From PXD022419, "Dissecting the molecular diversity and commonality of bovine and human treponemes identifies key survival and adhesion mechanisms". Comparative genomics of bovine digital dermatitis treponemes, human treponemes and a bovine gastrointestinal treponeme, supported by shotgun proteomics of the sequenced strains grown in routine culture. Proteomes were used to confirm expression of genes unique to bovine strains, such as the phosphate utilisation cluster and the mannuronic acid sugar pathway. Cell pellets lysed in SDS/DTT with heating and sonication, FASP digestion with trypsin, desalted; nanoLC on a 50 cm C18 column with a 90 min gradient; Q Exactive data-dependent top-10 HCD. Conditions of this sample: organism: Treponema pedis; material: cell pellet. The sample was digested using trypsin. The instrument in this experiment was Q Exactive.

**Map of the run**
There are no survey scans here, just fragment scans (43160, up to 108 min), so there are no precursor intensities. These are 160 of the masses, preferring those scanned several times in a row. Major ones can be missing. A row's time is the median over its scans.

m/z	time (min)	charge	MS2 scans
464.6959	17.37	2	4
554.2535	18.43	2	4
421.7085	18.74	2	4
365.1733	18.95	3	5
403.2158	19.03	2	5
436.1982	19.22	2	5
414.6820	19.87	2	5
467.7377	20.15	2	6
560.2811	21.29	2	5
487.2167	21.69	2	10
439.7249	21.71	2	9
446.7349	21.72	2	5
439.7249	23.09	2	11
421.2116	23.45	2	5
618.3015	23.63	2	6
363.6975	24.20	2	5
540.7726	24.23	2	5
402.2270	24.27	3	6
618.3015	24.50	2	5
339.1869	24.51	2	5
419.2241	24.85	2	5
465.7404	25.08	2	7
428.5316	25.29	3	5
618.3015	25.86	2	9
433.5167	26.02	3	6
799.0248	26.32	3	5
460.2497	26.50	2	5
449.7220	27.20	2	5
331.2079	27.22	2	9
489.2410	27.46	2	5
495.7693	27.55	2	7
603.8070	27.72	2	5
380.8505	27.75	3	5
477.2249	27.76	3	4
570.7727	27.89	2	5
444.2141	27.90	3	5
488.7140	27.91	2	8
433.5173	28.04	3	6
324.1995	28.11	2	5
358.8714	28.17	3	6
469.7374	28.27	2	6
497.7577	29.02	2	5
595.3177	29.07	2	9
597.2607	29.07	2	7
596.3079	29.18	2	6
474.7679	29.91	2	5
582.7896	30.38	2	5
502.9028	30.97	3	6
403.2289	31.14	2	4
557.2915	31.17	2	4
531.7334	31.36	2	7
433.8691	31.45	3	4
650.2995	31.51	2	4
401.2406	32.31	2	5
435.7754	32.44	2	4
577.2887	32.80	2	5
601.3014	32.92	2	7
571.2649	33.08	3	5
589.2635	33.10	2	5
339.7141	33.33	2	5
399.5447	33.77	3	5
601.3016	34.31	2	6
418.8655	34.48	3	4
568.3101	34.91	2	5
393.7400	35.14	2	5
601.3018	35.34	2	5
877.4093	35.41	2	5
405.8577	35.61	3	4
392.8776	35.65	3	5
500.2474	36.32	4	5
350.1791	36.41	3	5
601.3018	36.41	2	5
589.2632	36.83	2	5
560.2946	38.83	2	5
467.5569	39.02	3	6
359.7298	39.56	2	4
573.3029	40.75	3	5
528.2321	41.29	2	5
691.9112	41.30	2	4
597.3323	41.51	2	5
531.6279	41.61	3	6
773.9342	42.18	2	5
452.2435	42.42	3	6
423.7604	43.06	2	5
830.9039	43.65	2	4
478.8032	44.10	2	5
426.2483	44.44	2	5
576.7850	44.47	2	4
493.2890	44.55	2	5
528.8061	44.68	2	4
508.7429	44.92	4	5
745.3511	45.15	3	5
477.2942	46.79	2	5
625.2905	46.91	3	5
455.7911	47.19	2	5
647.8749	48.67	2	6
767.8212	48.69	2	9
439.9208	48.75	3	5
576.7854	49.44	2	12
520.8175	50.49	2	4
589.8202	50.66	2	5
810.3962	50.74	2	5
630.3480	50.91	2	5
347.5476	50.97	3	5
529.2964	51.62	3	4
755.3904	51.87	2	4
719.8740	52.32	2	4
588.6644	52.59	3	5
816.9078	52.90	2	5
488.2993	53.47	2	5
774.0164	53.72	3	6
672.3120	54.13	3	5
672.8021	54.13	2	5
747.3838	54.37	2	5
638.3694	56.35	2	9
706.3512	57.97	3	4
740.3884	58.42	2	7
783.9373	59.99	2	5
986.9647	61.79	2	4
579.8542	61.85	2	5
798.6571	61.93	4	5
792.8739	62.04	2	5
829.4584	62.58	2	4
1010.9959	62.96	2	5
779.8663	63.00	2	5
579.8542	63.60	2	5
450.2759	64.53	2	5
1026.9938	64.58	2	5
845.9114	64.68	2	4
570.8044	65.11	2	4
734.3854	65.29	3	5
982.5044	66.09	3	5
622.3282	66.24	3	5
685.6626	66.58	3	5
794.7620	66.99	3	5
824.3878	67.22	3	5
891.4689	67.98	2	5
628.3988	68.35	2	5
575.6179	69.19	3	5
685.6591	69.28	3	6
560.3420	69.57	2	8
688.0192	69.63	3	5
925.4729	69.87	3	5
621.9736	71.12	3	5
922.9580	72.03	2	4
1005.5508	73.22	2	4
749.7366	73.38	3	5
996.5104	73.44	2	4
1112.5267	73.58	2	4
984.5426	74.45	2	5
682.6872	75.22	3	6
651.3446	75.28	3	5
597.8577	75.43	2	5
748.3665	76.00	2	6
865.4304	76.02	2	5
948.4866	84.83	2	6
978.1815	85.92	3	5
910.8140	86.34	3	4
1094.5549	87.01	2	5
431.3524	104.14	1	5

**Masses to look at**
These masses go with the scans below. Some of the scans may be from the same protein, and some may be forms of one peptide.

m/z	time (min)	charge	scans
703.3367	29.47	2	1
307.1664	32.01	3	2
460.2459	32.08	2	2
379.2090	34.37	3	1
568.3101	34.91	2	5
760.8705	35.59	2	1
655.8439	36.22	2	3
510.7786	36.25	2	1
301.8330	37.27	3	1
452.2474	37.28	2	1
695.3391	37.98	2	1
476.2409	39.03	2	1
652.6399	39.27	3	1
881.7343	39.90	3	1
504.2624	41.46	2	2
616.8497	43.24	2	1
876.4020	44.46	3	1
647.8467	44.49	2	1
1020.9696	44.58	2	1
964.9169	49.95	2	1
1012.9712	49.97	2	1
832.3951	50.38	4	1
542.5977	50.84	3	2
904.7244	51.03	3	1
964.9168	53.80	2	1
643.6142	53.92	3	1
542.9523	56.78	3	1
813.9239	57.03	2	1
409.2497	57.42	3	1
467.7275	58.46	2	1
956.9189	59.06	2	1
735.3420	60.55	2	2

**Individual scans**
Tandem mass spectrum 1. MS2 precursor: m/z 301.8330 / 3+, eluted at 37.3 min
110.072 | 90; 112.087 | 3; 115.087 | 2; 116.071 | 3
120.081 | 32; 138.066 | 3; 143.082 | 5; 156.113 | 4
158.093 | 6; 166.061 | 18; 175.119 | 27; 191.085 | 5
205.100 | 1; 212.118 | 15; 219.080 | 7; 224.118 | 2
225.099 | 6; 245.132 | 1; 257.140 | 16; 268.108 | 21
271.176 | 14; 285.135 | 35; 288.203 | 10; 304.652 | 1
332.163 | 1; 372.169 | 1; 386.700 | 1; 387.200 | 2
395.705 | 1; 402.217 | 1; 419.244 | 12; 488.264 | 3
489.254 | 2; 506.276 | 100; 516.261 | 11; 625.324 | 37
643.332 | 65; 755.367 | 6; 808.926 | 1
Top hit: LFHSMLR
Chance of being right: 0.90
Next best: -
From: (Fe-S)-binding protein (TPE_1245, S5ZU81, Treponema pedis)
Peak labels: 110.072 -> immonium H | 112.087 -> immonium R-NH3 | 120.081 -> immonium F | 158.093 -> y1-NH3 | 175.119 -> y1 | 191.085 -> int SM-CO | 219.080 -> int SM | 225.099 -> int HS | 245.132 -> y4-NH3^2+ | 257.140 -> int FH-CO | 271.176 -> y2-NH3 | 285.135 -> int FH | 288.203 -> y2 | 332.163 -> int SML | 372.169 -> int FHS | 386.700 -> y6-H2O^2+ | 395.705 -> y6^2+ | 402.217 -> y3-NH3 | 419.244 -> y3 | 488.264 -> y4-H2O | 489.254 -> y4-NH3 | 506.276 -> y4 | 625.324 -> y5-H2O | 643.332 -> y5

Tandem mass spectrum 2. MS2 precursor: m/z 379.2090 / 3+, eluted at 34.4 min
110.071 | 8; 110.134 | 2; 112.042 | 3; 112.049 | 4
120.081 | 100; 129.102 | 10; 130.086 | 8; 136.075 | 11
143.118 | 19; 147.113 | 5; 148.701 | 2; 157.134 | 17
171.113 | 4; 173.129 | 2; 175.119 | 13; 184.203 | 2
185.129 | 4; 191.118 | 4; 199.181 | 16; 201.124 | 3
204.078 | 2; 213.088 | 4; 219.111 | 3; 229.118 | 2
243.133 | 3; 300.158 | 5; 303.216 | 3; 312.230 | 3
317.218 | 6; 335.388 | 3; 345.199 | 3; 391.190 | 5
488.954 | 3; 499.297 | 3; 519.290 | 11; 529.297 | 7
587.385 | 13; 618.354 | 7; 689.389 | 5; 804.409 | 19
Top hit: FALDAVTDRK
Chance of being right: 0.99
Next best: -
From: (Fe-S)-binding protein (TPE_1245, S5ZU81, Treponema pedis)
Peak labels: 120.081 -> immonium F | 129.102 -> y1-H2O | 130.086 -> y1-NH3 | 143.118 -> int AV-CO | 147.113 -> y1 | 157.134 -> int AL-CO | 171.113 -> int AV | 173.129 -> int VT-CO | 185.129 -> int AL | 191.118 -> a2 | 201.124 -> int VT | 219.111 -> b2 | 229.118 -> int LD | 303.216 -> y2 | 345.199 -> y6^2+ | 519.290 -> y4 | 618.354 -> y5 | 689.389 -> y6 | 804.409 -> y7

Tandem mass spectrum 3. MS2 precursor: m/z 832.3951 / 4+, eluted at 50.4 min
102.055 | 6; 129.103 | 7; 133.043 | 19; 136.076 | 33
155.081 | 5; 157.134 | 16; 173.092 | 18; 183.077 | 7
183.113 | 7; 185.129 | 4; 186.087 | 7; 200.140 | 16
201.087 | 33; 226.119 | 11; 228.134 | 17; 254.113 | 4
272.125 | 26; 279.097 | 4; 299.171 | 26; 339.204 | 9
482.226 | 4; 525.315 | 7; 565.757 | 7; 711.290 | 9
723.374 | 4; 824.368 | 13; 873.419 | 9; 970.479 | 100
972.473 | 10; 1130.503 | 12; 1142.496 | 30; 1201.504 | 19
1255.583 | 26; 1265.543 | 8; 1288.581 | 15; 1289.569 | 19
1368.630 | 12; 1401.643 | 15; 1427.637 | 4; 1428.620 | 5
Top hit: EAAINIEGMNAEKYDYIISAC(cam)PSC(cam)THQLK
Chance of being right: 0.90
Next best: -
From: (Fe-S)-binding protein (TPE_1245, S5ZU81, Treponema pedis)
Peak labels: 102.055 -> a1 | 129.103 -> y1-H2O | 133.043 -> immonium C(cam) | 136.076 -> immonium Y | 157.134 -> int AI-CO | 173.092 -> a2 | 183.077 -> b2-H2O | 185.129 -> int AI | 186.087 -> int NA | 200.140 -> int IN-CO | 201.087 -> b2 | 228.134 -> int IN | 254.113 -> b3-H2O | 272.125 -> b3 | 279.097 -> int YD | 299.171 -> int AIN | 482.226 -> b5-NH3 | 525.315 -> y4 | 565.757 -> y9^2+ | 711.290 -> int PSC(cam)THQ | 723.374 -> b7-H2O | 873.419 -> y7 | 970.479 -> y8 | 1130.503 -> y9 | 1288.581 -> y11 | 1401.643 -> y12

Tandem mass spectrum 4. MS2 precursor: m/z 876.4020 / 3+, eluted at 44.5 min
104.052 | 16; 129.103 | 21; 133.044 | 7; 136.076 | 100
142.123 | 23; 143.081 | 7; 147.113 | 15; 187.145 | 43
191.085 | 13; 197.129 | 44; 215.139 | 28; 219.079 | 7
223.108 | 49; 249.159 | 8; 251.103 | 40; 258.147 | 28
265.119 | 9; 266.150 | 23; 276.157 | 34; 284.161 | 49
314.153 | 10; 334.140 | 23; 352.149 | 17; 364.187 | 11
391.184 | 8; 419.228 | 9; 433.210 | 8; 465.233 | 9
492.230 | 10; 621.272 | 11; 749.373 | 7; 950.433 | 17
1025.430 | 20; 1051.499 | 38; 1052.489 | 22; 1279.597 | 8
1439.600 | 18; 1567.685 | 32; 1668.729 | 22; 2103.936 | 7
Top hit: ITSYLSMYTGAC(cam)EVTSNKETDEK
Chance of being right: 0.99
Next best: -
From: (Fe-S)-binding protein (TPE_1245, S5ZU81, Treponema pedis)
Peak labels: 104.052 -> immonium M | 129.103 -> y1-H2O | 133.044 -> immonium C(cam) | 136.076 -> immonium Y | 147.113 -> y1 | 187.145 -> a2 | 191.085 -> int SM-CO | 197.129 -> b2-H2O | 215.139 -> b2 | 219.079 -> int SM | 223.108 -> int SY-CO | 251.103 -> int SY | 258.147 -> y2-H2O | 265.119 -> int YT | 276.157 -> y2 | 284.161 -> b3-H2O | 334.140 -> int TSY-H2O | 352.149 -> int TSY | 364.187 -> int SYL | 391.184 -> y3 | 465.233 -> b4 | 492.230 -> y4 | 621.272 -> y5 | 749.373 -> y6 | 950.433 -> y8 | 1025.430 -> y18^2+ | 1051.499 -> y9 | 1279.597 -> y11 | 1567.685 -> y14 | 1668.729 -> y15

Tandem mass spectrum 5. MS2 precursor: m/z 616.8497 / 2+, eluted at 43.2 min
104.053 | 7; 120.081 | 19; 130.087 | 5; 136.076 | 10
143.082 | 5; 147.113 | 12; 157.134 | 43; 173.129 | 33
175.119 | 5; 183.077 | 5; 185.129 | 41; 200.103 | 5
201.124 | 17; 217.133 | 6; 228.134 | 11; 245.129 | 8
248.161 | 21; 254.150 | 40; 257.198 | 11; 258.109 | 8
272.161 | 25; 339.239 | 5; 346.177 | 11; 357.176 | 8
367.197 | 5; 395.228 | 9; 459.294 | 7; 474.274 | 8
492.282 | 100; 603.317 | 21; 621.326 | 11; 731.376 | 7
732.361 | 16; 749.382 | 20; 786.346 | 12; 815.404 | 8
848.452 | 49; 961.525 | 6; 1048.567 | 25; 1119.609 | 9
Top hit: IASIVQEPFTK
Chance of being right: 0.99
Next best: -
From: (Fe-S)-binding protein (TPE_1245, S5ZU81, Treponema pedis)
Peak labels: 120.081 -> immonium F | 130.087 -> y1-NH3 | 147.113 -> y1 | 157.134 -> a2 | 173.129 -> int SI-CO | 185.129 -> b2 | 201.124 -> int SI | 217.133 -> int PF-CO | 228.134 -> int VQ | 245.129 -> int PF | 248.161 -> y2 | 254.150 -> b3-H2O | 258.109 -> int QE | 272.161 -> b3 | 346.177 -> int PFT | 357.176 -> int VQE | 395.228 -> y3 | 474.274 -> y4-H2O | 492.282 -> y4 | 603.317 -> y5-H2O | 621.326 -> y5 | 731.376 -> y6-H2O | 732.361 -> y6-NH3 | 749.382 -> y6 | 848.452 -> y7 | 1048.567 -> y9 | 1119.609 -> y10

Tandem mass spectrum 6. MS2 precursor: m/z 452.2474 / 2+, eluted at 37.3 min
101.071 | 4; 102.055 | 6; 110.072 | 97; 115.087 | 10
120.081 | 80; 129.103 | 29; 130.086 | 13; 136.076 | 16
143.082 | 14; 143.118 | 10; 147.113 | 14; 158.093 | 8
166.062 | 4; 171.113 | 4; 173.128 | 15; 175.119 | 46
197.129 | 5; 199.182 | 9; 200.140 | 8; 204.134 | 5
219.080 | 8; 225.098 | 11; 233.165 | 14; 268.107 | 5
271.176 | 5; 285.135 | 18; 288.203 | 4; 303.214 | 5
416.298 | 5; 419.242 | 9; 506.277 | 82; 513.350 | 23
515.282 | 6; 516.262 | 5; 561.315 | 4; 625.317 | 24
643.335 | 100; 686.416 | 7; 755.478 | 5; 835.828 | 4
The same neutral mass as scan 1, in a different charge state and at about the same time. Shared peaks include scan 1's y1, y2, y3, y4 and y5.
Top hit: LFHSMLR
Chance of being right: 0.99
Next best: -
From: (Fe-S)-binding protein (TPE_1245, S5ZU81, Treponema pedis)
Peak labels: 110.072 -> immonium H | 120.081 -> immonium F | 158.093 -> y1-NH3 | 175.119 -> y1 | 219.080 -> int SM | 225.098 -> int HS | 233.165 -> a2 | 271.176 -> y2-NH3 | 285.135 -> int FH | 288.203 -> y2 | 419.242 -> y3 | 506.277 -> y4 | 643.335 -> y5

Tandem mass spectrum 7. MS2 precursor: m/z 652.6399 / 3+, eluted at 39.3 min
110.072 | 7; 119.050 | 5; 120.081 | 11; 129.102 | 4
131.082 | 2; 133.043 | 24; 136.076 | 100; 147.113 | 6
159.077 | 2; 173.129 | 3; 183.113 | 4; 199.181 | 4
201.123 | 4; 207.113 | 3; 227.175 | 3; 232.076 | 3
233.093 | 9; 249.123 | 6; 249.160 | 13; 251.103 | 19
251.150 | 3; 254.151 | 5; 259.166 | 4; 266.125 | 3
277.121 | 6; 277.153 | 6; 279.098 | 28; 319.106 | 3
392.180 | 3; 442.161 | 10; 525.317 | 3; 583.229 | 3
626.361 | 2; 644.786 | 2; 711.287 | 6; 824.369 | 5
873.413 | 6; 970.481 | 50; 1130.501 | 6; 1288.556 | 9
Compared with scan 3, this peptide measures about 1370.65 Da lighter. The peaks in common include that scan's y4, y7, y8, y9 and y11.
Top hit: YDYIISAC(cam)PSC(cam)THQLK
Chance of being right: 0.99
Next best: -
From: (Fe-S)-binding protein (TPE_1245, S5ZU81, Treponema pedis)
Peak labels: 110.072 -> immonium H | 129.102 -> y1-H2O | 131.082 -> int SA-CO | 133.043 -> immonium C(cam) | 136.076 -> immonium Y | 147.113 -> y1 | 159.077 -> int SA | 173.129 -> int IS-CO | 183.113 -> int IS-H2O | 199.181 -> int II-CO | 201.123 -> int IS | 227.175 -> int II | 232.076 -> int AC(cam) | 249.160 -> int YI-CO | 251.103 -> a2 | 266.125 -> int HQ | 277.153 -> int YI | 279.098 -> b2 | 319.106 -> int SAC(cam) | 392.180 -> int DYI | 442.161 -> b3 | 525.317 -> y4 | 583.229 -> int PSC(cam)TH | 626.361 -> y5 | 644.786 -> y11^2+ | 711.287 -> int PSC(cam)THQ | 873.413 -> y7 | 970.481 -> y8 | 1130.501 -> y9 | 1288.556 -> y11

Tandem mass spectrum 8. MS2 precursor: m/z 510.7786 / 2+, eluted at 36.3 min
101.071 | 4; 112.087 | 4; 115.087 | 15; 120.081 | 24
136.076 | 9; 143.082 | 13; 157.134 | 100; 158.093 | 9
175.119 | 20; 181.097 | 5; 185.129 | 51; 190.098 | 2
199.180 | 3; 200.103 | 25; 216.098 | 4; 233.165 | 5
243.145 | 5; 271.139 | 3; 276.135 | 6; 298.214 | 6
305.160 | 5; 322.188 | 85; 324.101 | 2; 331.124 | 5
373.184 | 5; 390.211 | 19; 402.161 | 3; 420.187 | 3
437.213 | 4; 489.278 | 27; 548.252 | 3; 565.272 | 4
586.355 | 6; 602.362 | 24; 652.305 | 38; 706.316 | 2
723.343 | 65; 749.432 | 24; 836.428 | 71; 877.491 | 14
Top hit: AILASQDFR
Chance of being right: 0.99
Next best: -
From: (Fe-S)-binding protein (TPE_1245, S5ZU81, Treponema pedis)
Peak labels: 101.071 -> immonium Q | 112.087 -> immonium R-NH3 | 120.081 -> immonium F | 157.134 -> a2 | 158.093 -> y1-NH3 | 175.119 -> y1 | 185.129 -> b2 | 216.098 -> int SQ | 298.214 -> b3 | 305.160 -> y2-NH3 | 322.188 -> y2 | 331.124 -> int SQD | 402.161 -> int ASQD | 420.187 -> y3-NH3 | 437.213 -> y3 | 548.252 -> y4-NH3 | 565.272 -> y4 | 652.305 -> y5 | 706.316 -> y6-NH3 | 723.343 -> y6 | 836.428 -> y7
Likely interfering peptide: AAGAFIVGTGR/2 at m/z 510.29, with 143.082 -> b2 | 200.103 -> b3 | 271.139 -> b4 | 390.211 -> y4 | 489.278 -> y5 | 602.362 -> y6 | 749.432 -> y7 | 877.491 -> y9

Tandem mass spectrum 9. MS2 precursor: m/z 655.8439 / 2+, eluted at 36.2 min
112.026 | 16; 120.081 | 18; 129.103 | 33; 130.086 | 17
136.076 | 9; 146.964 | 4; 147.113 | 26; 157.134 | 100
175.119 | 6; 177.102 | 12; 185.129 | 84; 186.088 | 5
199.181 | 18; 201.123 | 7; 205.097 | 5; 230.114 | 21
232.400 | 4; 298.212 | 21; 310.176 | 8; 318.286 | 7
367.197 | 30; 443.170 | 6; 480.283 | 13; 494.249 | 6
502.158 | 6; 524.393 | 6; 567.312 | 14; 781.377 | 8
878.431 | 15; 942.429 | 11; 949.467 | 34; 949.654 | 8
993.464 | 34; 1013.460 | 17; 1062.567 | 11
Top hit: ALIANM(ox)NSIGYK
Chance of being right: 0.99
Next best: -
From: (Fe-S)-binding protein (TPE_1245, S5ZU81, Treponema pedis)
Peak labels: 129.103 -> y1-H2O | 130.086 -> y1-NH3 | 136.076 -> immonium Y | 147.113 -> y1 | 157.134 -> a2 | 185.129 -> b2 | 186.088 -> int AN | 201.123 -> int SI | 298.212 -> b3 | 310.176 -> y2 | 367.197 -> y3 | 480.283 -> y4 | 567.312 -> y5 | 878.431 -> y8-CH4SO | 942.429 -> y8 | 949.467 -> y9-CH4SO | 1013.460 -> y9

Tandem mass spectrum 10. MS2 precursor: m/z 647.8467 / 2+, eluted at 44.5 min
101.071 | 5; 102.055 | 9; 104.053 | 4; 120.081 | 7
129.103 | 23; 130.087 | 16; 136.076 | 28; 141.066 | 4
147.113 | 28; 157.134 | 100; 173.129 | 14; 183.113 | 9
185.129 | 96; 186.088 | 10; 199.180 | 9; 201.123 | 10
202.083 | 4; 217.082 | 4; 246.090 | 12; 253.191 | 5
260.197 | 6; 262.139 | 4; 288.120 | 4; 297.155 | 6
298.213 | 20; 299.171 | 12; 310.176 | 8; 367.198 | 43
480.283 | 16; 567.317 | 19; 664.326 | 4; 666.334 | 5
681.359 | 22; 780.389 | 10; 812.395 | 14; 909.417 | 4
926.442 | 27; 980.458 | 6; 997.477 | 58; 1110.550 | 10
Against scan 9, this peptide measures about 15.99 Da lighter. Recurring here: that scan's b2, b3, y1, y2, y3, y4 and y5. Shifted by that mass: that scan's y8 to 926.442, y9 to 997.477.
Top hit: ALIANMNSIGYK
Chance of being right: 0.99
Next best: -
From: (Fe-S)-binding protein (TPE_1245, S5ZU81, Treponema pedis)
Peak labels: 104.053 -> immonium M | 129.103 -> y1-H2O | 130.087 -> y1-NH3 | 136.076 -> immonium Y | 147.113 -> y1 | 157.134 -> a2 | 173.129 -> int SI-CO | 183.113 -> int SI-H2O | 185.129 -> b2 | 186.088 -> int AN | 201.123 -> int SI | 202.083 -> int NS | 246.090 -> int NM | 298.213 -> b3 | 299.171 -> int IAN | 310.176 -> y2 | 367.198 -> y3 | 480.283 -> y4 | 567.317 -> y5 | 664.326 -> y6-NH3 | 681.359 -> y6 | 812.395 -> y7 | 909.417 -> y8-NH3 | 926.442 -> y8 | 980.458 -> y9-NH3 | 997.477 -> y9

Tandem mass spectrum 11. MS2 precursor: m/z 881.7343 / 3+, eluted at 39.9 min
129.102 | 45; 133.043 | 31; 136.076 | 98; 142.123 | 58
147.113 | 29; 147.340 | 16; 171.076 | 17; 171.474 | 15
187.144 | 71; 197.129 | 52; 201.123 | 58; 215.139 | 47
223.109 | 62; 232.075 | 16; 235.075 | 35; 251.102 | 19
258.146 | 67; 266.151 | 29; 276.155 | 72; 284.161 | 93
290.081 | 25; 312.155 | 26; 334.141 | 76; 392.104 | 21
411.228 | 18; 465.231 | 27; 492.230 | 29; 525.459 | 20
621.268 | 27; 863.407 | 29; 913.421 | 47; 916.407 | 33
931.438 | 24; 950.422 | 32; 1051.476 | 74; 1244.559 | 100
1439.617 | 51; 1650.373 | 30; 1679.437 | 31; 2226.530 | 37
Against scan 4, the neutral mass is about 16.00 Da heavier. Shared peaks include scan 4's b2, b4, y1, y2, y4, y5 and y9.
Top hit: ITSYLSM(ox)YTGAC(cam)EVTSNKETDEK
Chance of being right: 0.90
Next best: -
From: (Fe-S)-binding protein (TPE_1245, S5ZU81, Treponema pedis)
Peak labels: 129.102 -> y1-H2O | 133.043 -> immonium C(cam) | 136.076 -> immonium Y | 147.113 -> y1 | 187.144 -> a2 | 197.129 -> b2-H2O | 201.123 -> int LS | 215.139 -> b2 | 223.109 -> int SY-CO | 232.075 -> int AC(cam) | 235.075 -> int SM(ox) | 251.102 -> int SY | 258.146 -> y2-H2O | 276.155 -> y2 | 284.161 -> b3-H2O | 290.081 -> int C(cam)E | 465.231 -> b4 | 492.230 -> y4 | 621.268 -> y5 | 863.407 -> y7 | 916.407 -> y16^2+ | 1051.476 -> y9 | 1439.617 -> y12

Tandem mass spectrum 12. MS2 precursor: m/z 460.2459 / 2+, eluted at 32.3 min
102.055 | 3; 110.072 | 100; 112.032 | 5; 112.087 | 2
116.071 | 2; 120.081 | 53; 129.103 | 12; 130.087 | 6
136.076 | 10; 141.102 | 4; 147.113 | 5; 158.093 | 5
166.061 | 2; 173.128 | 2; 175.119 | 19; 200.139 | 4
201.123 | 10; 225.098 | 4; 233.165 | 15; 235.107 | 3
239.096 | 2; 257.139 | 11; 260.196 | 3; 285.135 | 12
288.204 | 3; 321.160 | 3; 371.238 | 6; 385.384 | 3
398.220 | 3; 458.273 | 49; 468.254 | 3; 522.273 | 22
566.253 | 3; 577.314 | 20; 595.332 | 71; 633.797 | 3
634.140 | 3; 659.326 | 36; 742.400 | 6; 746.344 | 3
Against scan 6, this peptide measures about 16.00 Da heavier. Recurring here: that scan's y1 and y2. Shifted by that mass: that scan's y4 to 522.273, y5 to 659.326.
Top hit: LFHSM(ox)LR
Chance of being right: 0.95
Next best: -
From: (Fe-S)-binding protein (TPE_1245, S5ZU81, Treponema pedis)
Peak labels: 110.072 -> immonium H | 112.087 -> immonium R-NH3 | 120.081 -> immonium F | 158.093 -> y1-NH3 | 175.119 -> y1 | 225.098 -> int HS | 233.165 -> a2 | 257.139 -> int FH-CO | 285.135 -> int FH | 288.204 -> y2 | 321.160 -> y5-H2O^2+ | 398.220 -> b3 | 458.273 -> y4-CH4SO | 522.273 -> y4 | 595.332 -> y5-CH4SO | 659.326 -> y5 | 742.400 -> y6-CH4SO

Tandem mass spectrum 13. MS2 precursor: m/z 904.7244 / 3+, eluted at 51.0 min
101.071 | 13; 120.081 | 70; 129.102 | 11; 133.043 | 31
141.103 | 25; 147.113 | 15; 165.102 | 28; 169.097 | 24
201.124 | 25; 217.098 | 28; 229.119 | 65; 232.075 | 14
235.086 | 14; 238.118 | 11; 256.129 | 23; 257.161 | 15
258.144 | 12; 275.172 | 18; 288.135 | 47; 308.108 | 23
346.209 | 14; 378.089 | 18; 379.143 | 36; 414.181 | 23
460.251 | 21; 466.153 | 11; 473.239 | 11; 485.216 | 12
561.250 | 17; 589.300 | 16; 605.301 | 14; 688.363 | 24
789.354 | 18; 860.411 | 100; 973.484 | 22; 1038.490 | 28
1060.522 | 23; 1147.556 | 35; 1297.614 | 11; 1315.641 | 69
Top hit: VEFPMGQAC(cam)C(cam)GC(cam)PASSLGDVENAQK
Chance of being right: 0.99
Next best: -
From: (Fe-S)-binding protein (TPE_1245, S5ZU81, Treponema pedis)
Peak labels: 101.071 -> immonium Q | 120.081 -> immonium F | 129.102 -> y1-H2O | 133.043 -> immonium C(cam) | 141.103 -> int PA-CO | 147.113 -> y1 | 169.097 -> int PA | 201.124 -> a2 | 229.119 -> b2 | 232.075 -> int AC(cam) | 238.118 -> int PAS-H2O | 256.129 -> int PAS | 257.161 -> y2-H2O | 258.144 -> y2-NH3 | 275.172 -> y2 | 346.209 -> y3 | 378.089 -> int C(cam)C(cam)G | 414.181 -> int PMGQ | 460.251 -> y4 | 473.239 -> b4 | 485.216 -> int PMGQA | 589.300 -> y5 | 688.363 -> y6 | 789.354 -> b7 | 860.411 -> b8 | 973.484 -> y9 | 1060.522 -> y10 | 1147.556 -> y11 | 1297.614 -> y13-H2O | 1315.641 -> y13

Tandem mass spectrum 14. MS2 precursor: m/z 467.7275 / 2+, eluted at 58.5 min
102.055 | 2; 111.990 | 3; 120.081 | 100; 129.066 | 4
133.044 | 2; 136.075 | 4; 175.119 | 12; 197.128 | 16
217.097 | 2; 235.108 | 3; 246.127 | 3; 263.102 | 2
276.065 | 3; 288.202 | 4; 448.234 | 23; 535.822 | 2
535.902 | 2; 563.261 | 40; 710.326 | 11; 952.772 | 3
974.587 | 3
Top hit: (pyro)-QIFDC(cam)IR
Chance of being right: 0.99
Next best: -
From: (Fe-S)-binding protein (TPE_1245, S5ZU81, Treponema pedis)
Peak labels: 120.081 -> immonium F | 133.044 -> immonium C(cam) | 175.119 -> y1 | 197.128 -> a2 | 235.108 -> int FD-CO | 263.102 -> int FD | 276.065 -> int DC(cam) | 288.202 -> y2 | 448.234 -> y3 | 563.261 -> y4 | 710.326 -> y5

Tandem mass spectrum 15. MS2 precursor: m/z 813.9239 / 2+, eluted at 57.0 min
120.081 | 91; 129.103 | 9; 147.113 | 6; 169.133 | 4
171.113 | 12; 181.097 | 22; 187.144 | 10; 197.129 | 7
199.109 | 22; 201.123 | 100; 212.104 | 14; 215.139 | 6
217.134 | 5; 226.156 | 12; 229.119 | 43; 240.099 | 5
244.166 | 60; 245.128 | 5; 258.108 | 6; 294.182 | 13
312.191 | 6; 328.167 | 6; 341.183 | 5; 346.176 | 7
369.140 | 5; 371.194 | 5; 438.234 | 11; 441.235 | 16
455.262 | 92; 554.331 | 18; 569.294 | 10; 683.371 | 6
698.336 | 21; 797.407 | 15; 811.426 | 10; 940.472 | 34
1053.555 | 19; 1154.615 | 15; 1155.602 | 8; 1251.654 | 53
Top hit: DIFPTIEQEVPNPK
Chance of being right: 0.99
Next best: -
From: (Fe-S)-binding protein (TPE_1245, S5ZU81, Treponema pedis)
Peak labels: 120.081 -> immonium F | 129.103 -> y1-H2O | 147.113 -> y1 | 169.133 -> int VP-CO | 171.113 -> int PT-CO | 181.097 -> int PT-H2O | 187.144 -> int TI-CO | 197.129 -> int VP | 199.109 -> int PT | 201.123 -> a2 | 212.104 -> int PN | 215.139 -> int TI | 217.134 -> int FP-CO | 226.156 -> y2-H2O | 229.119 -> b2 | 240.099 -> int EQ-H2O | 244.166 -> y2 | 245.128 -> int FP | 258.108 -> int EQ | 294.182 -> int PTI-H2O | 312.191 -> int PTI | 328.167 -> int FPT-H2O | 341.183 -> y3-NH3 | 346.176 -> int FPT | 371.194 -> int IEQ | 438.234 -> y4-NH3 | 441.235 -> int PTIE | 455.262 -> y4 | 554.331 -> y5 | 569.294 -> y10-NH3^2+ | 683.371 -> y6 | 698.336 -> int PTIEQE | 811.426 -> y7 | 940.472 -> y8 | 1053.555 -> y9 | 1154.615 -> y10 | 1251.654 -> y11

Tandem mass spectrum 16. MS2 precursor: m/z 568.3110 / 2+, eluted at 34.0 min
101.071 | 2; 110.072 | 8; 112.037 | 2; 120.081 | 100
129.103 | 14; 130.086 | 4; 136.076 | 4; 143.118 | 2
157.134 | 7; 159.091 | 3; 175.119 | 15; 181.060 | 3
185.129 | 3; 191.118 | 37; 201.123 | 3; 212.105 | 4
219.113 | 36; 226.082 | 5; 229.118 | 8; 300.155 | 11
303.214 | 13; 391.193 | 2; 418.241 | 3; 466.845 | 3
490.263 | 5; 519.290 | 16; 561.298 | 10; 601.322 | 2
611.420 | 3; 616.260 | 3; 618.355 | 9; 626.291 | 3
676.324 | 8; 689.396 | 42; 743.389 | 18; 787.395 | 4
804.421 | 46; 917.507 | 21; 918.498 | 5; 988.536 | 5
The same neutral mass as scan 2, in a different charge state and at about the same time. Recurring here: scan 2's b2, y2, y4, y5, y6 and y7.
Top hit: FALDAVTDRK
Chance of being right: 0.99
Next best: -
From: (Fe-S)-binding protein (TPE_1245, S5ZU81, Treponema pedis)
Peak labels: 120.081 -> immonium F | 129.103 -> y1-H2O | 130.086 -> y1-NH3 | 157.134 -> int AL-CO | 185.129 -> int AL | 191.118 -> a2 | 201.123 -> int VT | 219.113 -> b2 | 229.118 -> int LD | 300.155 -> int ALD | 303.214 -> y2 | 418.241 -> y3 | 519.290 -> y4 | 618.355 -> y5 | 689.396 -> y6 | 787.395 -> y7-NH3 | 804.421 -> y7 | 917.507 -> y8 | 988.536 -> y9

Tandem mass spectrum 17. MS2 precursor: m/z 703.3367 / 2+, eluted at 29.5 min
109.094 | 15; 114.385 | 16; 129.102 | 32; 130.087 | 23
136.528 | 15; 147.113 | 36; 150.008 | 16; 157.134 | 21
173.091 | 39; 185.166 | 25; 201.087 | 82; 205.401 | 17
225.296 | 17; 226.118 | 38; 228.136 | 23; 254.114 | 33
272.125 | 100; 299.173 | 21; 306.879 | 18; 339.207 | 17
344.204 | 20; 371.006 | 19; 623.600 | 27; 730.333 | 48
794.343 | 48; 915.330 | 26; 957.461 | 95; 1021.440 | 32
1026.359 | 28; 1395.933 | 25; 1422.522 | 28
Top hit: EAAINIEGM(ox)NAEK
Chance of being right: 0.90
Next best: -
From: (Fe-S)-binding protein (TPE_1245, S5ZU81, Treponema pedis)
Peak labels: 129.102 -> y1-H2O | 130.087 -> y1-NH3 | 147.113 -> y1 | 173.091 -> a2 | 201.087 -> b2 | 254.114 -> b3-H2O | 272.125 -> b3 | 299.173 -> int AIN | 730.333 -> y7-CH4SO | 794.343 -> y7 | 957.461 -> y9-CH4SO

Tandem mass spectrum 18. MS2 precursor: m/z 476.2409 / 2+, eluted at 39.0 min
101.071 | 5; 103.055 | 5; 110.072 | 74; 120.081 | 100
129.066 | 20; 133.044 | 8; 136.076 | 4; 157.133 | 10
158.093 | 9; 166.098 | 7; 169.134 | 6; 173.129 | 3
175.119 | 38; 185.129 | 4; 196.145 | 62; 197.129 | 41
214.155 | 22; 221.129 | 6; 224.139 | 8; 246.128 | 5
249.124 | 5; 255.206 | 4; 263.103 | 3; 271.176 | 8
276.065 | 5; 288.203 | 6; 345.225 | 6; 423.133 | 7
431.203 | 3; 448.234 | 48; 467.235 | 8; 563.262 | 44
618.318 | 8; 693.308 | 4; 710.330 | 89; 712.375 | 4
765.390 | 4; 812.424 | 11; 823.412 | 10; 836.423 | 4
Compared with scan 14, this peptide measures about 17.03 Da heavier. Recurring here: that scan's y1, y2, y3, y4 and y5.
Top hit: QIFDC(cam)IR
Chance of being right: 0.99
Next best: -
From: (Fe-S)-binding protein (TPE_1245, S5ZU81, Treponema pedis)
Peak labels: 101.071 -> a1 | 120.081 -> immonium F | 133.044 -> immonium C(cam) | 158.093 -> y1-NH3 | 175.119 -> y1 | 214.155 -> a2 | 224.139 -> b2-H2O | 263.103 -> int FD | 271.176 -> y2-NH3 | 276.065 -> int DC(cam) | 288.203 -> y2 | 423.133 -> int FDC(cam) | 431.203 -> y3-NH3 | 448.234 -> y3 | 467.235 -> precursor-H2O^2+ | 563.262 -> y4 | 693.308 -> y5-NH3 | 710.330 -> y5 | 823.412 -> y6

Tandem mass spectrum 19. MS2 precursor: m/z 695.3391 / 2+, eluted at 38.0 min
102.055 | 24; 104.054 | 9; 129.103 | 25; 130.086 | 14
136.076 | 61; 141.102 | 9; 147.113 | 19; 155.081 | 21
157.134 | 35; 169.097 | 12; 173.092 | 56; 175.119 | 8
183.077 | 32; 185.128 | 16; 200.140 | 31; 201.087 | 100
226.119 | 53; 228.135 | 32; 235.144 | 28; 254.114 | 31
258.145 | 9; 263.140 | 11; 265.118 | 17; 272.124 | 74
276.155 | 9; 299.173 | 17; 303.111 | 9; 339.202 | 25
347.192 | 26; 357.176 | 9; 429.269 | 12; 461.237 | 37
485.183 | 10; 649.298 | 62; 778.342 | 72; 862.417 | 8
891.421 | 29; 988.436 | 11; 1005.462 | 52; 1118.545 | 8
Compared with scan 17, the neutral mass is about 16.00 Da lighter. Shared peaks include that scan's b2, b3 and y1. Moved by the same mass: scan 17's y7 to 778.342.
Top hit: EAAINIEGMNAEK
Chance of being right: 0.99
Next best: -
From: (Fe-S)-binding protein (TPE_1245, S5ZU81, Treponema pedis)
Peak labels: 102.055 -> a1 | 104.054 -> immonium M | 129.103 -> y1-H2O | 130.086 -> y1-NH3 | 147.113 -> y1 | 157.134 -> int AI-CO | 173.092 -> a2 | 183.077 -> b2-H2O | 185.128 -> int AI | 200.140 -> int IN-CO | 201.087 -> b2 | 228.135 -> int IN | 254.114 -> b3-H2O | 258.145 -> y2-H2O | 272.124 -> b3 | 276.155 -> y2 | 299.173 -> int AIN | 303.111 -> int GMN | 347.192 -> y3 | 357.176 -> int NIE | 461.237 -> y4 | 649.298 -> y6 | 778.342 -> y7 | 891.421 -> y8 | 988.436 -> y9-NH3 | 1005.462 -> y9 | 1118.545 -> y10

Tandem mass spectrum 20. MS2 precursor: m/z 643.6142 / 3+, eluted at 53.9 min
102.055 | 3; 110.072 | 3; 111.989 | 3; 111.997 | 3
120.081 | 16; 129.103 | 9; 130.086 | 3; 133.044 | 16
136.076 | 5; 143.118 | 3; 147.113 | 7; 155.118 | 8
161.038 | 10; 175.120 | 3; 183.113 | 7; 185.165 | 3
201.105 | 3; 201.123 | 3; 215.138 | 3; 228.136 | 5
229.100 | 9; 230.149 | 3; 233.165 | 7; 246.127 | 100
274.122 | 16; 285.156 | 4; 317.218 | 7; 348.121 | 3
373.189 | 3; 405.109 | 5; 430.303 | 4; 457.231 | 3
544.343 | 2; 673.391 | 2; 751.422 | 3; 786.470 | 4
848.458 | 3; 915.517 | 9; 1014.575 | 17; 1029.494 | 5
Top hit: C(cam)DEVC(cam)GGGLNISEM(ox)IMK
Chance of being right: 0.40
Next best: C(cam)DEVC(cam)GGGLNISEMIM(ox)K (prob. 0.20)
The doubt is over which residue is modified.
From: (Fe-S)-binding protein (TPE_1245, S5ZU81, Treponema pedis), if the peptide is right
Peak labels for the leading candidate: 102.055 -> immonium E | 129.103 -> y1-H2O | 130.086 -> y1-NH3 | 133.044 -> a1 | 147.113 -> y1 | 405.109 -> b3
Likely interfering peptide: C(cam)IVELENLGIK/2 at m/z 644.35, with 274.122 -> b2 | 317.218 -> y3 | 373.189 -> b3 | 430.303 -> y4 | 544.343 -> y5 | 673.391 -> y6 | 786.470 -> y7 | 915.517 -> y8

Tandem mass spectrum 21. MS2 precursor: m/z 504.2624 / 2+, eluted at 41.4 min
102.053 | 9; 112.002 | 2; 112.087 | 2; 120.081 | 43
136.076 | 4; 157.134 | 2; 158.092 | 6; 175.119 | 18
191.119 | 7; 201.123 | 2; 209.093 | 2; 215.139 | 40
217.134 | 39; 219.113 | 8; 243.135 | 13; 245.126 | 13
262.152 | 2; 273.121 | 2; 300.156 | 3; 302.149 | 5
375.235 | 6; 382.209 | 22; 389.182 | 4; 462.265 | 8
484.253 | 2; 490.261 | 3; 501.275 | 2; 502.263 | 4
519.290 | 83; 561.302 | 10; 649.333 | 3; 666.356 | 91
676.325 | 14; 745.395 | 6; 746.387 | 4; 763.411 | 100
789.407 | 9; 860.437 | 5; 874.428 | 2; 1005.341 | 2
Compared with scan 2, the neutral mass is about 128.09 Da lighter. Recurring here: that scan's b2. Shifted by that mass: scan 2's y2 to 175.119 (y1 here), y5 to 490.261 (y4 here), y6 to 561.302 (y5 here), y7 to 676.325 (y6 here).
Top hit: FALDAVTDR
Chance of being right: 0.99
Next best: -
From: (Fe-S)-binding protein (TPE_1245, S5ZU81, Treponema pedis)
Peak labels: 112.087 -> immonium R-NH3 | 120.081 -> immonium F | 158.092 -> y1-NH3 | 175.119 -> y1 | 191.119 -> a2 | 219.113 -> b2 | 273.121 -> y2-NH3 | 300.156 -> int ALD | 490.261 -> y4 | 561.302 -> y5 | 676.325 -> y6 | 789.407 -> y7 | 860.437 -> y8
Likely interfering peptide: IEPFGSLSR/2 at m/z 503.27, with 243.135 -> b2 | 262.152 -> y2 | 375.235 -> y3 | 462.265 -> y4 | 519.290 -> y5 | 666.356 -> y6 | 763.411 -> y7

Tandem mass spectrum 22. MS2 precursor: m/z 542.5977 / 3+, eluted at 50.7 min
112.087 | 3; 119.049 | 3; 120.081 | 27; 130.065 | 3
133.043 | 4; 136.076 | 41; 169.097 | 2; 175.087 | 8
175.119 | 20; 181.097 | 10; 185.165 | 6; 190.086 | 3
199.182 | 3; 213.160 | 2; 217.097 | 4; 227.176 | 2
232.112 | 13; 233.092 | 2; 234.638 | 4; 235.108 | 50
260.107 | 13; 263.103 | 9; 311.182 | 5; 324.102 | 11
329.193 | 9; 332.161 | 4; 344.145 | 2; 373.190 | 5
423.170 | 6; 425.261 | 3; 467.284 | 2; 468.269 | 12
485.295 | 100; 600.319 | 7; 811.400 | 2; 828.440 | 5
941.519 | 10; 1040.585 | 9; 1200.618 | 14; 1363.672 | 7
Top hit: DFYC(cam)VILDDPGRR
Chance of being right: 0.99
Next best: -
From: (Fe-S)-binding protein (TPE_1245, S5ZU81, Treponema pedis)
Peak labels: 112.087 -> immonium R-NH3 | 120.081 -> immonium F | 133.043 -> immonium C(cam) | 136.076 -> immonium Y | 175.119 -> y1 | 185.165 -> int VI-CO | 199.182 -> int IL-CO | 213.160 -> int VI | 227.176 -> int IL | 232.112 -> int C(cam)V-CO | 234.638 -> y4-NH3^2+ | 235.108 -> a2 | 260.107 -> int C(cam)V | 263.103 -> b2 | 311.182 -> int PGR | 324.102 -> int YC(cam) | 344.145 -> int LDD | 373.190 -> int C(cam)VI | 423.170 -> int YC(cam)V | 467.284 -> y4-H2O | 468.269 -> y4-NH3 | 485.295 -> y4 | 600.319 -> y5 | 811.400 -> y7-NH3 | 828.440 -> y7 | 941.519 -> y8 | 1040.585 -> y9 | 1200.618 -> y10 | 1363.672 -> y11

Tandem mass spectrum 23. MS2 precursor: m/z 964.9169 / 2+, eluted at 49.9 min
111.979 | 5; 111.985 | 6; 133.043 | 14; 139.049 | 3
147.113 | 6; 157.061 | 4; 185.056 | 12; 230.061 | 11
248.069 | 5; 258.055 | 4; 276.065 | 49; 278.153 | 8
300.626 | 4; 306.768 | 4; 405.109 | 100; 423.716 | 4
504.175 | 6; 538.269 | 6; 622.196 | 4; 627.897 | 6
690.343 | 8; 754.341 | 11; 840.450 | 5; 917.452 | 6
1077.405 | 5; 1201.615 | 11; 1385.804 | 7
Top hit: C(cam)DEVC(cam)GGGLNISEM(ox)IMK
Chance of being right: 0.80
Next best: C(cam)DEVC(cam)GGGLNISEMIM(ox)K (prob. 0.10)
The doubt is over which residue is modified.
From: (Fe-S)-binding protein (TPE_1245, S5ZU81, Treponema pedis)
Peak labels for the leading candidate: 133.043 -> a1 | 147.113 -> y1 | 248.069 -> a2 | 258.055 -> b2-H2O | 276.065 -> b2 | 278.153 -> y2 | 405.109 -> b3 | 504.175 -> b4 | 538.269 -> y4 | 690.343 -> y6-CH4SO | 754.341 -> y6 | 1201.615 -> y12-CH4SO

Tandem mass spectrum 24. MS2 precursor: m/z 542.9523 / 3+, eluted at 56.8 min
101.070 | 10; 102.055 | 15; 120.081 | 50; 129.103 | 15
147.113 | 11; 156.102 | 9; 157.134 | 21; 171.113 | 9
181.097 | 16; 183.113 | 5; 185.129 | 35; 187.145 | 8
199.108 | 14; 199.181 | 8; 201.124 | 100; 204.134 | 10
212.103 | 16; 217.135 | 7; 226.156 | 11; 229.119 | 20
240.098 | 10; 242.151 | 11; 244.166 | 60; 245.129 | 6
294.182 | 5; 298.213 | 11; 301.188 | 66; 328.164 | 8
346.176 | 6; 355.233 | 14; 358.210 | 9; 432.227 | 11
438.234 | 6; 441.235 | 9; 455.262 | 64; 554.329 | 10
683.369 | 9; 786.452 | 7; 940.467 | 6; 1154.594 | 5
Same neutral mass as scan 15, at another charge and at about the same time. Shared peaks include scan 15's b2, y1, y2, y4, y5, y6, y8 and y10.
Top hit: DIFPTIEQEVPNPK
Chance of being right: 0.99
Next best: -
From: (Fe-S)-binding protein (TPE_1245, S5ZU81, Treponema pedis)
Peak labels: 101.070 -> immonium Q | 102.055 -> immonium E | 120.081 -> immonium F | 129.103 -> y1-H2O | 147.113 -> y1 | 171.113 -> int PT-CO | 181.097 -> int PT-H2O | 199.108 -> int PT | 201.124 -> a2 | 212.103 -> int PN | 217.135 -> int FP-CO | 226.156 -> y2-H2O | 229.119 -> b2 | 244.166 -> y2 | 245.129 -> int FP | 328.164 -> int FPT-H2O | 346.176 -> int FPT | 358.210 -> y3 | 438.234 -> y4-NH3 | 441.235 -> int PTIE | 455.262 -> y4 | 554.329 -> y5 | 683.369 -> y6 | 940.467 -> y8 | 1154.594 -> y10
Likely interfering peptide: IALLQLMPGK/2 at m/z 542.33, with 185.129 -> b2 | 204.134 -> y2 | 298.213 -> b3 | 301.188 -> y3 | 432.227 -> y4 | 786.452 -> y7

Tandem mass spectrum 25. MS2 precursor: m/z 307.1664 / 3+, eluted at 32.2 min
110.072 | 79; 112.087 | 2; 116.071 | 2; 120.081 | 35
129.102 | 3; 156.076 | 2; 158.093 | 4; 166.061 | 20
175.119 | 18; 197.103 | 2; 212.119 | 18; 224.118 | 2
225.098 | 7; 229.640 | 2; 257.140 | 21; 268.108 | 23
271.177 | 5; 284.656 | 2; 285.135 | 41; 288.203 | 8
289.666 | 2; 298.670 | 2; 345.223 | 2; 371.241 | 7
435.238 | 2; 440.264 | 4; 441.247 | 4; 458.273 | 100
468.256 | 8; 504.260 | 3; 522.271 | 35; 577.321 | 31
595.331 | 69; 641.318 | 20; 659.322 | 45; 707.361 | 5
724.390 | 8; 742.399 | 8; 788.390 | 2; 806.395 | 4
The same neutral mass as scan 12, at another charge and at about the same time. The peaks in common include scan 12's y1, y2, y4 and y5.
Top hit: LFHSM(ox)LR
Chance of being right: 0.99
Next best: -
From: (Fe-S)-binding protein (TPE_1245, S5ZU81, Treponema pedis)
Peak labels: 110.072 -> immonium H | 112.087 -> immonium R-NH3 | 120.081 -> immonium F | 158.093 -> y1-NH3 | 175.119 -> y1 | 271.177 -> y2-NH3 | 288.203 -> y2 | 371.241 -> y3-CH4SO | 435.238 -> y3 | 458.273 -> y4-CH4SO | 504.260 -> y4-H2O | 522.271 -> y4 | 595.331 -> y5-CH4SO | 641.318 -> y5-H2O | 659.322 -> y5 | 742.399 -> y6-CH4SO | 788.390 -> y6-H2O | 806.395 -> y6

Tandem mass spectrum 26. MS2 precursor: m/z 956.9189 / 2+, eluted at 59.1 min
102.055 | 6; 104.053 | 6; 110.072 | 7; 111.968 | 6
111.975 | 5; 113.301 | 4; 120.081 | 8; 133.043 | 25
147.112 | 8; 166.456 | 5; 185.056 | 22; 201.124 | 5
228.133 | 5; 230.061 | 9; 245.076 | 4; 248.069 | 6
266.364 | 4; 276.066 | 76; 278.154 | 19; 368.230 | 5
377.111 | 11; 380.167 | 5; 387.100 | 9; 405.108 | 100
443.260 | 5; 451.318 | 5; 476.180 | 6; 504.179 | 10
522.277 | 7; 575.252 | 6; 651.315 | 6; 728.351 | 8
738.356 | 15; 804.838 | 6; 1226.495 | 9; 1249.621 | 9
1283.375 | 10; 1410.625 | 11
Top hit: C(cam)DEVC(cam)GGGLNISEMIMK
Chance of being right: 0.99
Next best: -
From: (Fe-S)-binding protein (TPE_1245, S5ZU81, Treponema pedis)
Peak labels: 102.055 -> immonium E | 104.053 -> immonium M | 133.043 -> a1 | 147.112 -> y1 | 201.124 -> int IS | 228.133 -> int LN | 245.076 -> int DE | 248.069 -> a2 | 276.066 -> b2 | 278.154 -> y2 | 377.111 -> a3 | 387.100 -> b3-H2O | 405.108 -> b3 | 476.180 -> a4 | 504.179 -> b4 | 522.277 -> y4 | 651.315 -> y5 | 738.356 -> y6 | 1249.621 -> y12

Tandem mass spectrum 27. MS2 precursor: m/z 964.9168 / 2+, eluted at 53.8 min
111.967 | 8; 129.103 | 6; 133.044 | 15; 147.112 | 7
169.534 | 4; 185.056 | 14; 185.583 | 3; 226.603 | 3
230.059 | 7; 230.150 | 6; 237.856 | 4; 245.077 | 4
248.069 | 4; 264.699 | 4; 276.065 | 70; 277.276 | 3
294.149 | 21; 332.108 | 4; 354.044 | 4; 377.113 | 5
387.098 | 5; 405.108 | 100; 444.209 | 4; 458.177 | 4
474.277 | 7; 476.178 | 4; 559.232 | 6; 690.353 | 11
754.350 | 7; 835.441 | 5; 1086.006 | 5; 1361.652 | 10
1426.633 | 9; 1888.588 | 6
Relative to scan 26, the neutral mass is about 16.00 Da heavier. Recurring here: that scan's b2, b3 and y1. Moved by the same mass: scan 26's y2 to 294.149, y6 to 754.350.
Top hit: C(cam)DEVC(cam)GGGLNISEMIM(ox)K
Chance of being right: 0.85
Next best: -
From: (Fe-S)-binding protein (TPE_1245, S5ZU81, Treponema pedis)
Peak labels: 129.103 -> y1-H2O | 133.044 -> a1 | 147.112 -> y1 | 230.150 -> y2-CH4SO | 245.077 -> int DE | 248.069 -> a2 | 276.065 -> b2 | 294.149 -> y2 | 377.113 -> a3 | 387.098 -> b3-H2O | 405.108 -> b3 | 444.209 -> int NISE | 474.277 -> y4-CH4SO | 690.353 -> y6-CH4SO | 754.350 -> y6 | 1361.652 -> y13-CH4SO

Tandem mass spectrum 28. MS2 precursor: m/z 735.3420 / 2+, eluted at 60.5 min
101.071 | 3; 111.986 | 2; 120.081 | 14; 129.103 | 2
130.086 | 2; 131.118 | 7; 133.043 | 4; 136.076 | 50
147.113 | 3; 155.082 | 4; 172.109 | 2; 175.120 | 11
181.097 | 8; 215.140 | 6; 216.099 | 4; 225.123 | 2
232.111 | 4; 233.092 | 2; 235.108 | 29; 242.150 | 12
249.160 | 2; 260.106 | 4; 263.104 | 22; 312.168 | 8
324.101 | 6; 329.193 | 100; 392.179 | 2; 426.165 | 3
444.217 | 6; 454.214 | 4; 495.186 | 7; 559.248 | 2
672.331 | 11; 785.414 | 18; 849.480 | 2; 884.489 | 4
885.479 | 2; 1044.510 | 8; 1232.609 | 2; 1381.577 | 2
Relative to scan 22, this peptide measures about 156.10 Da lighter. The peaks in common include that scan's b2 and y1. Shifted by that mass: scan 22's y4 to 329.193 (y3 here), y5 to 444.217 (y4 here), y7 to 672.331 (y6 here), y8 to 785.414 (y7 here), y9 to 884.489 (y8 here).
Top hit: DFYC(cam)VILDDPGR
Chance of being right: 0.99
Next best: -
From: (Fe-S)-binding protein (TPE_1245, S5ZU81, Treponema pedis)
Peak labels: 120.081 -> immonium F | 133.043 -> immonium C(cam) | 136.076 -> immonium Y | 155.082 -> int PG | 175.120 -> y1 | 232.111 -> int C(cam)V-CO | 235.108 -> a2 | 260.106 -> int C(cam)V | 263.104 -> b2 | 312.168 -> y3-NH3 | 324.101 -> int YC(cam) | 329.193 -> y3 | 426.165 -> b3 | 444.217 -> y4 | 559.248 -> y5 | 672.331 -> y6 | 785.414 -> y7 | 884.489 -> y8 | 1044.510 -> y9

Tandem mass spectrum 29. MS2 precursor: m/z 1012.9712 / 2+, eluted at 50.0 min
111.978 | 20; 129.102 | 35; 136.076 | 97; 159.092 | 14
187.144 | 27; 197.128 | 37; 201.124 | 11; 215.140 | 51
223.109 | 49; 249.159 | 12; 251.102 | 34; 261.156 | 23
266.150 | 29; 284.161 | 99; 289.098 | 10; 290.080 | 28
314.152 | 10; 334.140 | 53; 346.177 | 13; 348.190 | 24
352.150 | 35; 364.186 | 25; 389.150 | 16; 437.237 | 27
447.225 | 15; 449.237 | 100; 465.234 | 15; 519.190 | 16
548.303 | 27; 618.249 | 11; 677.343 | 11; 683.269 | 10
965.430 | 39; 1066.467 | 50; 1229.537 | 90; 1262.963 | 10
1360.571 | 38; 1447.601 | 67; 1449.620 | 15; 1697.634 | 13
Relative to scan 4, this peptide measures about 602.26 Da lighter. Shared peaks include scan 4's b2 and b4. Moved by the same mass: scan 4's y9 to 449.237 (y4 here), y11 to 677.343 (y6 here), y14 to 965.430 (y9 here), y15 to 1066.467 (y10 here).
Top hit: ITSYLSMYTGAC(cam)EVTSNK
Chance of being right: 0.99
Next best: -
From: (Fe-S)-binding protein (TPE_1245, S5ZU81, Treponema pedis)
Peak labels: 129.102 -> y1-H2O | 136.076 -> immonium Y | 187.144 -> a2 | 197.128 -> b2-H2O | 201.124 -> int LS | 215.140 -> b2 | 223.109 -> int SY-CO | 251.102 -> int SY | 261.156 -> y2 | 284.161 -> b3-H2O | 289.098 -> int GAC(cam) | 290.080 -> int C(cam)E | 334.140 -> int TSY-H2O | 346.177 -> int SYL-H2O | 348.190 -> y3 | 352.150 -> int TSY | 364.186 -> int SYL | 389.150 -> int C(cam)EV | 437.237 -> a4 | 447.225 -> b4-H2O | 449.237 -> y4 | 465.234 -> b4 | 548.303 -> y5 | 677.343 -> y6 | 965.430 -> y9 | 1066.467 -> y10 | 1229.537 -> y11 | 1360.571 -> y12 | 1447.601 -> y13

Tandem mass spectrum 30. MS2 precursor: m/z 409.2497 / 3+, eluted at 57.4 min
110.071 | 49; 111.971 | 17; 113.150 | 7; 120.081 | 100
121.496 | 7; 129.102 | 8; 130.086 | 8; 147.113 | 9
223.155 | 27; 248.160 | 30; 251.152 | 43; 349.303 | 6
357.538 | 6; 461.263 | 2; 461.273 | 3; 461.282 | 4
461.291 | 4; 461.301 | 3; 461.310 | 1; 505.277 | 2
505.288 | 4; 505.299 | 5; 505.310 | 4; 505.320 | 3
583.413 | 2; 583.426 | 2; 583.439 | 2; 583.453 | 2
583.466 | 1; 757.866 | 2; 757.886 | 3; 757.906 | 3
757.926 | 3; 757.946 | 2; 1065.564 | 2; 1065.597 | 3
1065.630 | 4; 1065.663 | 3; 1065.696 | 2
Top hit: HLPLFLSGLTK
Chance of being right: 0.98
Next best: -
From: (Fe-S)-binding protein (TPE_1245, S5ZU81, Treponema pedis)
Peak labels: 110.071 -> immonium H | 120.081 -> immonium F | 129.102 -> y1-H2O | 130.086 -> y1-NH3 | 147.113 -> y1 | 223.155 -> a2 | 248.160 -> y2 | 251.152 -> b2 | 461.291 -> b4 | 505.299 -> y5

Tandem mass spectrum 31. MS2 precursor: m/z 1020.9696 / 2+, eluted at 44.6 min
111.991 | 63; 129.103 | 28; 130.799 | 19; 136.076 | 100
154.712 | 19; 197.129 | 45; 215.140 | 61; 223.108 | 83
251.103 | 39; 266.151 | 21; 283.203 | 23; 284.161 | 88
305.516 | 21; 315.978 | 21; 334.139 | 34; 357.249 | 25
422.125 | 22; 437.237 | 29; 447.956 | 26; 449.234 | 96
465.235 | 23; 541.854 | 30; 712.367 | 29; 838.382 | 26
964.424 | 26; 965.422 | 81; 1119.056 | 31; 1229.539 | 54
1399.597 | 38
Relative to scan 29, this peptide measures about 16.00 Da heavier. The peaks in common include that scan's b2, b4, y4, y9 and y11.
Top hit: ITSYLSM(ox)YTGAC(cam)EVTSNK
Chance of being right: 0.90
Next best: -
From: (Fe-S)-binding protein (TPE_1245, S5ZU81, Treponema pedis)
Peak labels: 129.103 -> y1-H2O | 136.076 -> immonium Y | 197.129 -> b2-H2O | 215.140 -> b2 | 223.108 -> int SY-CO | 251.103 -> int SY | 284.161 -> b3-H2O | 437.237 -> a4 | 449.234 -> y4 | 465.235 -> b4 | 964.424 -> y17^2+ | 965.422 -> y9 | 1229.539 -> y11

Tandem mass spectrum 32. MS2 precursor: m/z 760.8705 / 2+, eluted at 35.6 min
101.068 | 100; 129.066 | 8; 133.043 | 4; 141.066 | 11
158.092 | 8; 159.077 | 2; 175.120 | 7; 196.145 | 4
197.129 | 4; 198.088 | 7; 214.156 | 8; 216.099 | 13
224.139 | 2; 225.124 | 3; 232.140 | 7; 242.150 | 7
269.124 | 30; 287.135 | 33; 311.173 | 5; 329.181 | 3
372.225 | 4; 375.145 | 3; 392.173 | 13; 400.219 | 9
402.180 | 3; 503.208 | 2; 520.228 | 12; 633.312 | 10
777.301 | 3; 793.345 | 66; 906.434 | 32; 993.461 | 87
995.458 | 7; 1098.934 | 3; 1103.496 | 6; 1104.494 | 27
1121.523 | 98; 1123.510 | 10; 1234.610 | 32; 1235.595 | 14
Top hit: ASQIQSIC(cam)LQC(cam)GR
Chance of being right: 0.99
Next best: -
From: (Fe-S)-binding protein (TPE_1245, S5ZU81, Treponema pedis)
Peak labels: 133.043 -> immonium C(cam) | 141.066 -> b2-H2O | 158.092 -> y1-NH3 | 159.077 -> b2 | 175.120 -> y1 | 198.088 -> int SQ-H2O | 214.156 -> int QI-CO | 216.099 -> int SQ | 232.140 -> y2 | 242.150 -> int QI | 269.124 -> b3-H2O | 287.135 -> b3 | 311.173 -> int SQI-H2O | 329.181 -> int SQI | 372.225 -> a4 | 375.145 -> y3-NH3 | 392.173 -> y3 | 400.219 -> b4 | 402.180 -> int C(cam)LQ | 503.208 -> y4-NH3 | 520.228 -> y4 | 633.312 -> y5 | 793.345 -> y6 | 906.434 -> y7 | 993.461 -> y8 | 1103.496 -> y9-H2O | 1104.494 -> y9-NH3 | 1121.523 -> y9 | 1234.610 -> y10

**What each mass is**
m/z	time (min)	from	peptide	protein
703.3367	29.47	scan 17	EAAINIEGM(ox)NAEK	(Fe-S)-binding protein (S5ZU81)
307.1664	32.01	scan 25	LFHSM(ox)LR	(Fe-S)-binding protein (S5ZU81)
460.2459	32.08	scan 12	LFHSM(ox)LR	(Fe-S)-binding protein (S5ZU81)
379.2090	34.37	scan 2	FALDAVTDRK	(Fe-S)-binding protein (S5ZU81)
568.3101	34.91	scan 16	FALDAVTDRK	(Fe-S)-binding protein (S5ZU81)
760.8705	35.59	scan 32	ASQIQSIC(cam)LQC(cam)GR	(Fe-S)-binding protein (S5ZU81)
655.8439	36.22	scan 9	ALIANM(ox)NSIGYK	(Fe-S)-binding protein (S5ZU81)
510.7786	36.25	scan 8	AILASQDFR	(Fe-S)-binding protein (S5ZU81)
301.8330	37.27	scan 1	LFHSMLR	(Fe-S)-binding protein (S5ZU81)
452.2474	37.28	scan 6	LFHSMLR	(Fe-S)-binding protein (S5ZU81)
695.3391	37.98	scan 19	EAAINIEGMNAEK	(Fe-S)-binding protein (S5ZU81)
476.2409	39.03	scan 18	QIFDC(cam)IR	(Fe-S)-binding protein (S5ZU81)
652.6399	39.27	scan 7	YDYIISAC(cam)PSC(cam)THQLK	(Fe-S)-binding protein (S5ZU81)
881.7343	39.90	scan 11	ITSYLSM(ox)YTGAC(cam)EVTSNKETDEK	(Fe-S)-binding protein (S5ZU81)
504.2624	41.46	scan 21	FALDAVTDR	(Fe-S)-binding protein (S5ZU81)
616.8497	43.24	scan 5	IASIVQEPFTK	(Fe-S)-binding protein (S5ZU81)
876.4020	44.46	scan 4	ITSYLSMYTGAC(cam)EVTSNKETDEK	(Fe-S)-binding protein (S5ZU81)
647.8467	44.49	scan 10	ALIANMNSIGYK	(Fe-S)-binding protein (S5ZU81)
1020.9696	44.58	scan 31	ITSYLSM(ox)YTGAC(cam)EVTSNK	(Fe-S)-binding protein (S5ZU81)
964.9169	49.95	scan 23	C(cam)DEVC(cam)GGGLNISEM(ox)IMK (site uncertain)	(Fe-S)-binding protein (S5ZU81)
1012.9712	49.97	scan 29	ITSYLSMYTGAC(cam)EVTSNK	(Fe-S)-binding protein (S5ZU81)
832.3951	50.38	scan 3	EAAINIEGMNAEKYDYIISAC(cam)PSC(cam)THQLK	(Fe-S)-binding protein (S5ZU81)
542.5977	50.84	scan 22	DFYC(cam)VILDDPGRR	(Fe-S)-binding protein (S5ZU81)
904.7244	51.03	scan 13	VEFPMGQAC(cam)C(cam)GC(cam)PASSLGDVENAQK	(Fe-S)-binding protein (S5ZU81)
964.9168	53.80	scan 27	C(cam)DEVC(cam)GGGLNISEMIM(ox)K	(Fe-S)-binding protein (S5ZU81)
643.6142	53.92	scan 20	C(cam)DEVC(cam)GGGLNISEM(ox)IMK (only a guess)	(Fe-S)-binding protein (S5ZU81), if the peptide is right
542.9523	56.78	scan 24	DIFPTIEQEVPNPK	(Fe-S)-binding protein (S5ZU81)
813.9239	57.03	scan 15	DIFPTIEQEVPNPK	(Fe-S)-binding protein (S5ZU81)
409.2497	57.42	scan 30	HLPLFLSGLTK	(Fe-S)-binding protein (S5ZU81)
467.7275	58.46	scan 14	(pyro)-QIFDC(cam)IR	(Fe-S)-binding protein (S5ZU81)
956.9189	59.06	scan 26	C(cam)DEVC(cam)GGGLNISEMIMK	(Fe-S)-binding protein (S5ZU81)
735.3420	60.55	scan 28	DFYC(cam)VILDDPGR	(Fe-S)-binding protein (S5ZU81)

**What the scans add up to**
- Scans 1, 2, 3, 4, 5, 6, 7, 8, 9, 10, 11, 12, 13, 14, 15, 16, 17, 18, 19, 21, 22, 23, 24, 25, 26, 27, 28, 29, 30, 31 and 32: 19 peptides of (Fe-S)-binding protein (TPE_1245, S5ZU81, Treponema pedis). These scans cover residues 262-284, 288-316, 358-387, 403-430, 437-447, 461-474 and 495-560 of its 718 residues. Scan 20 may belong here too.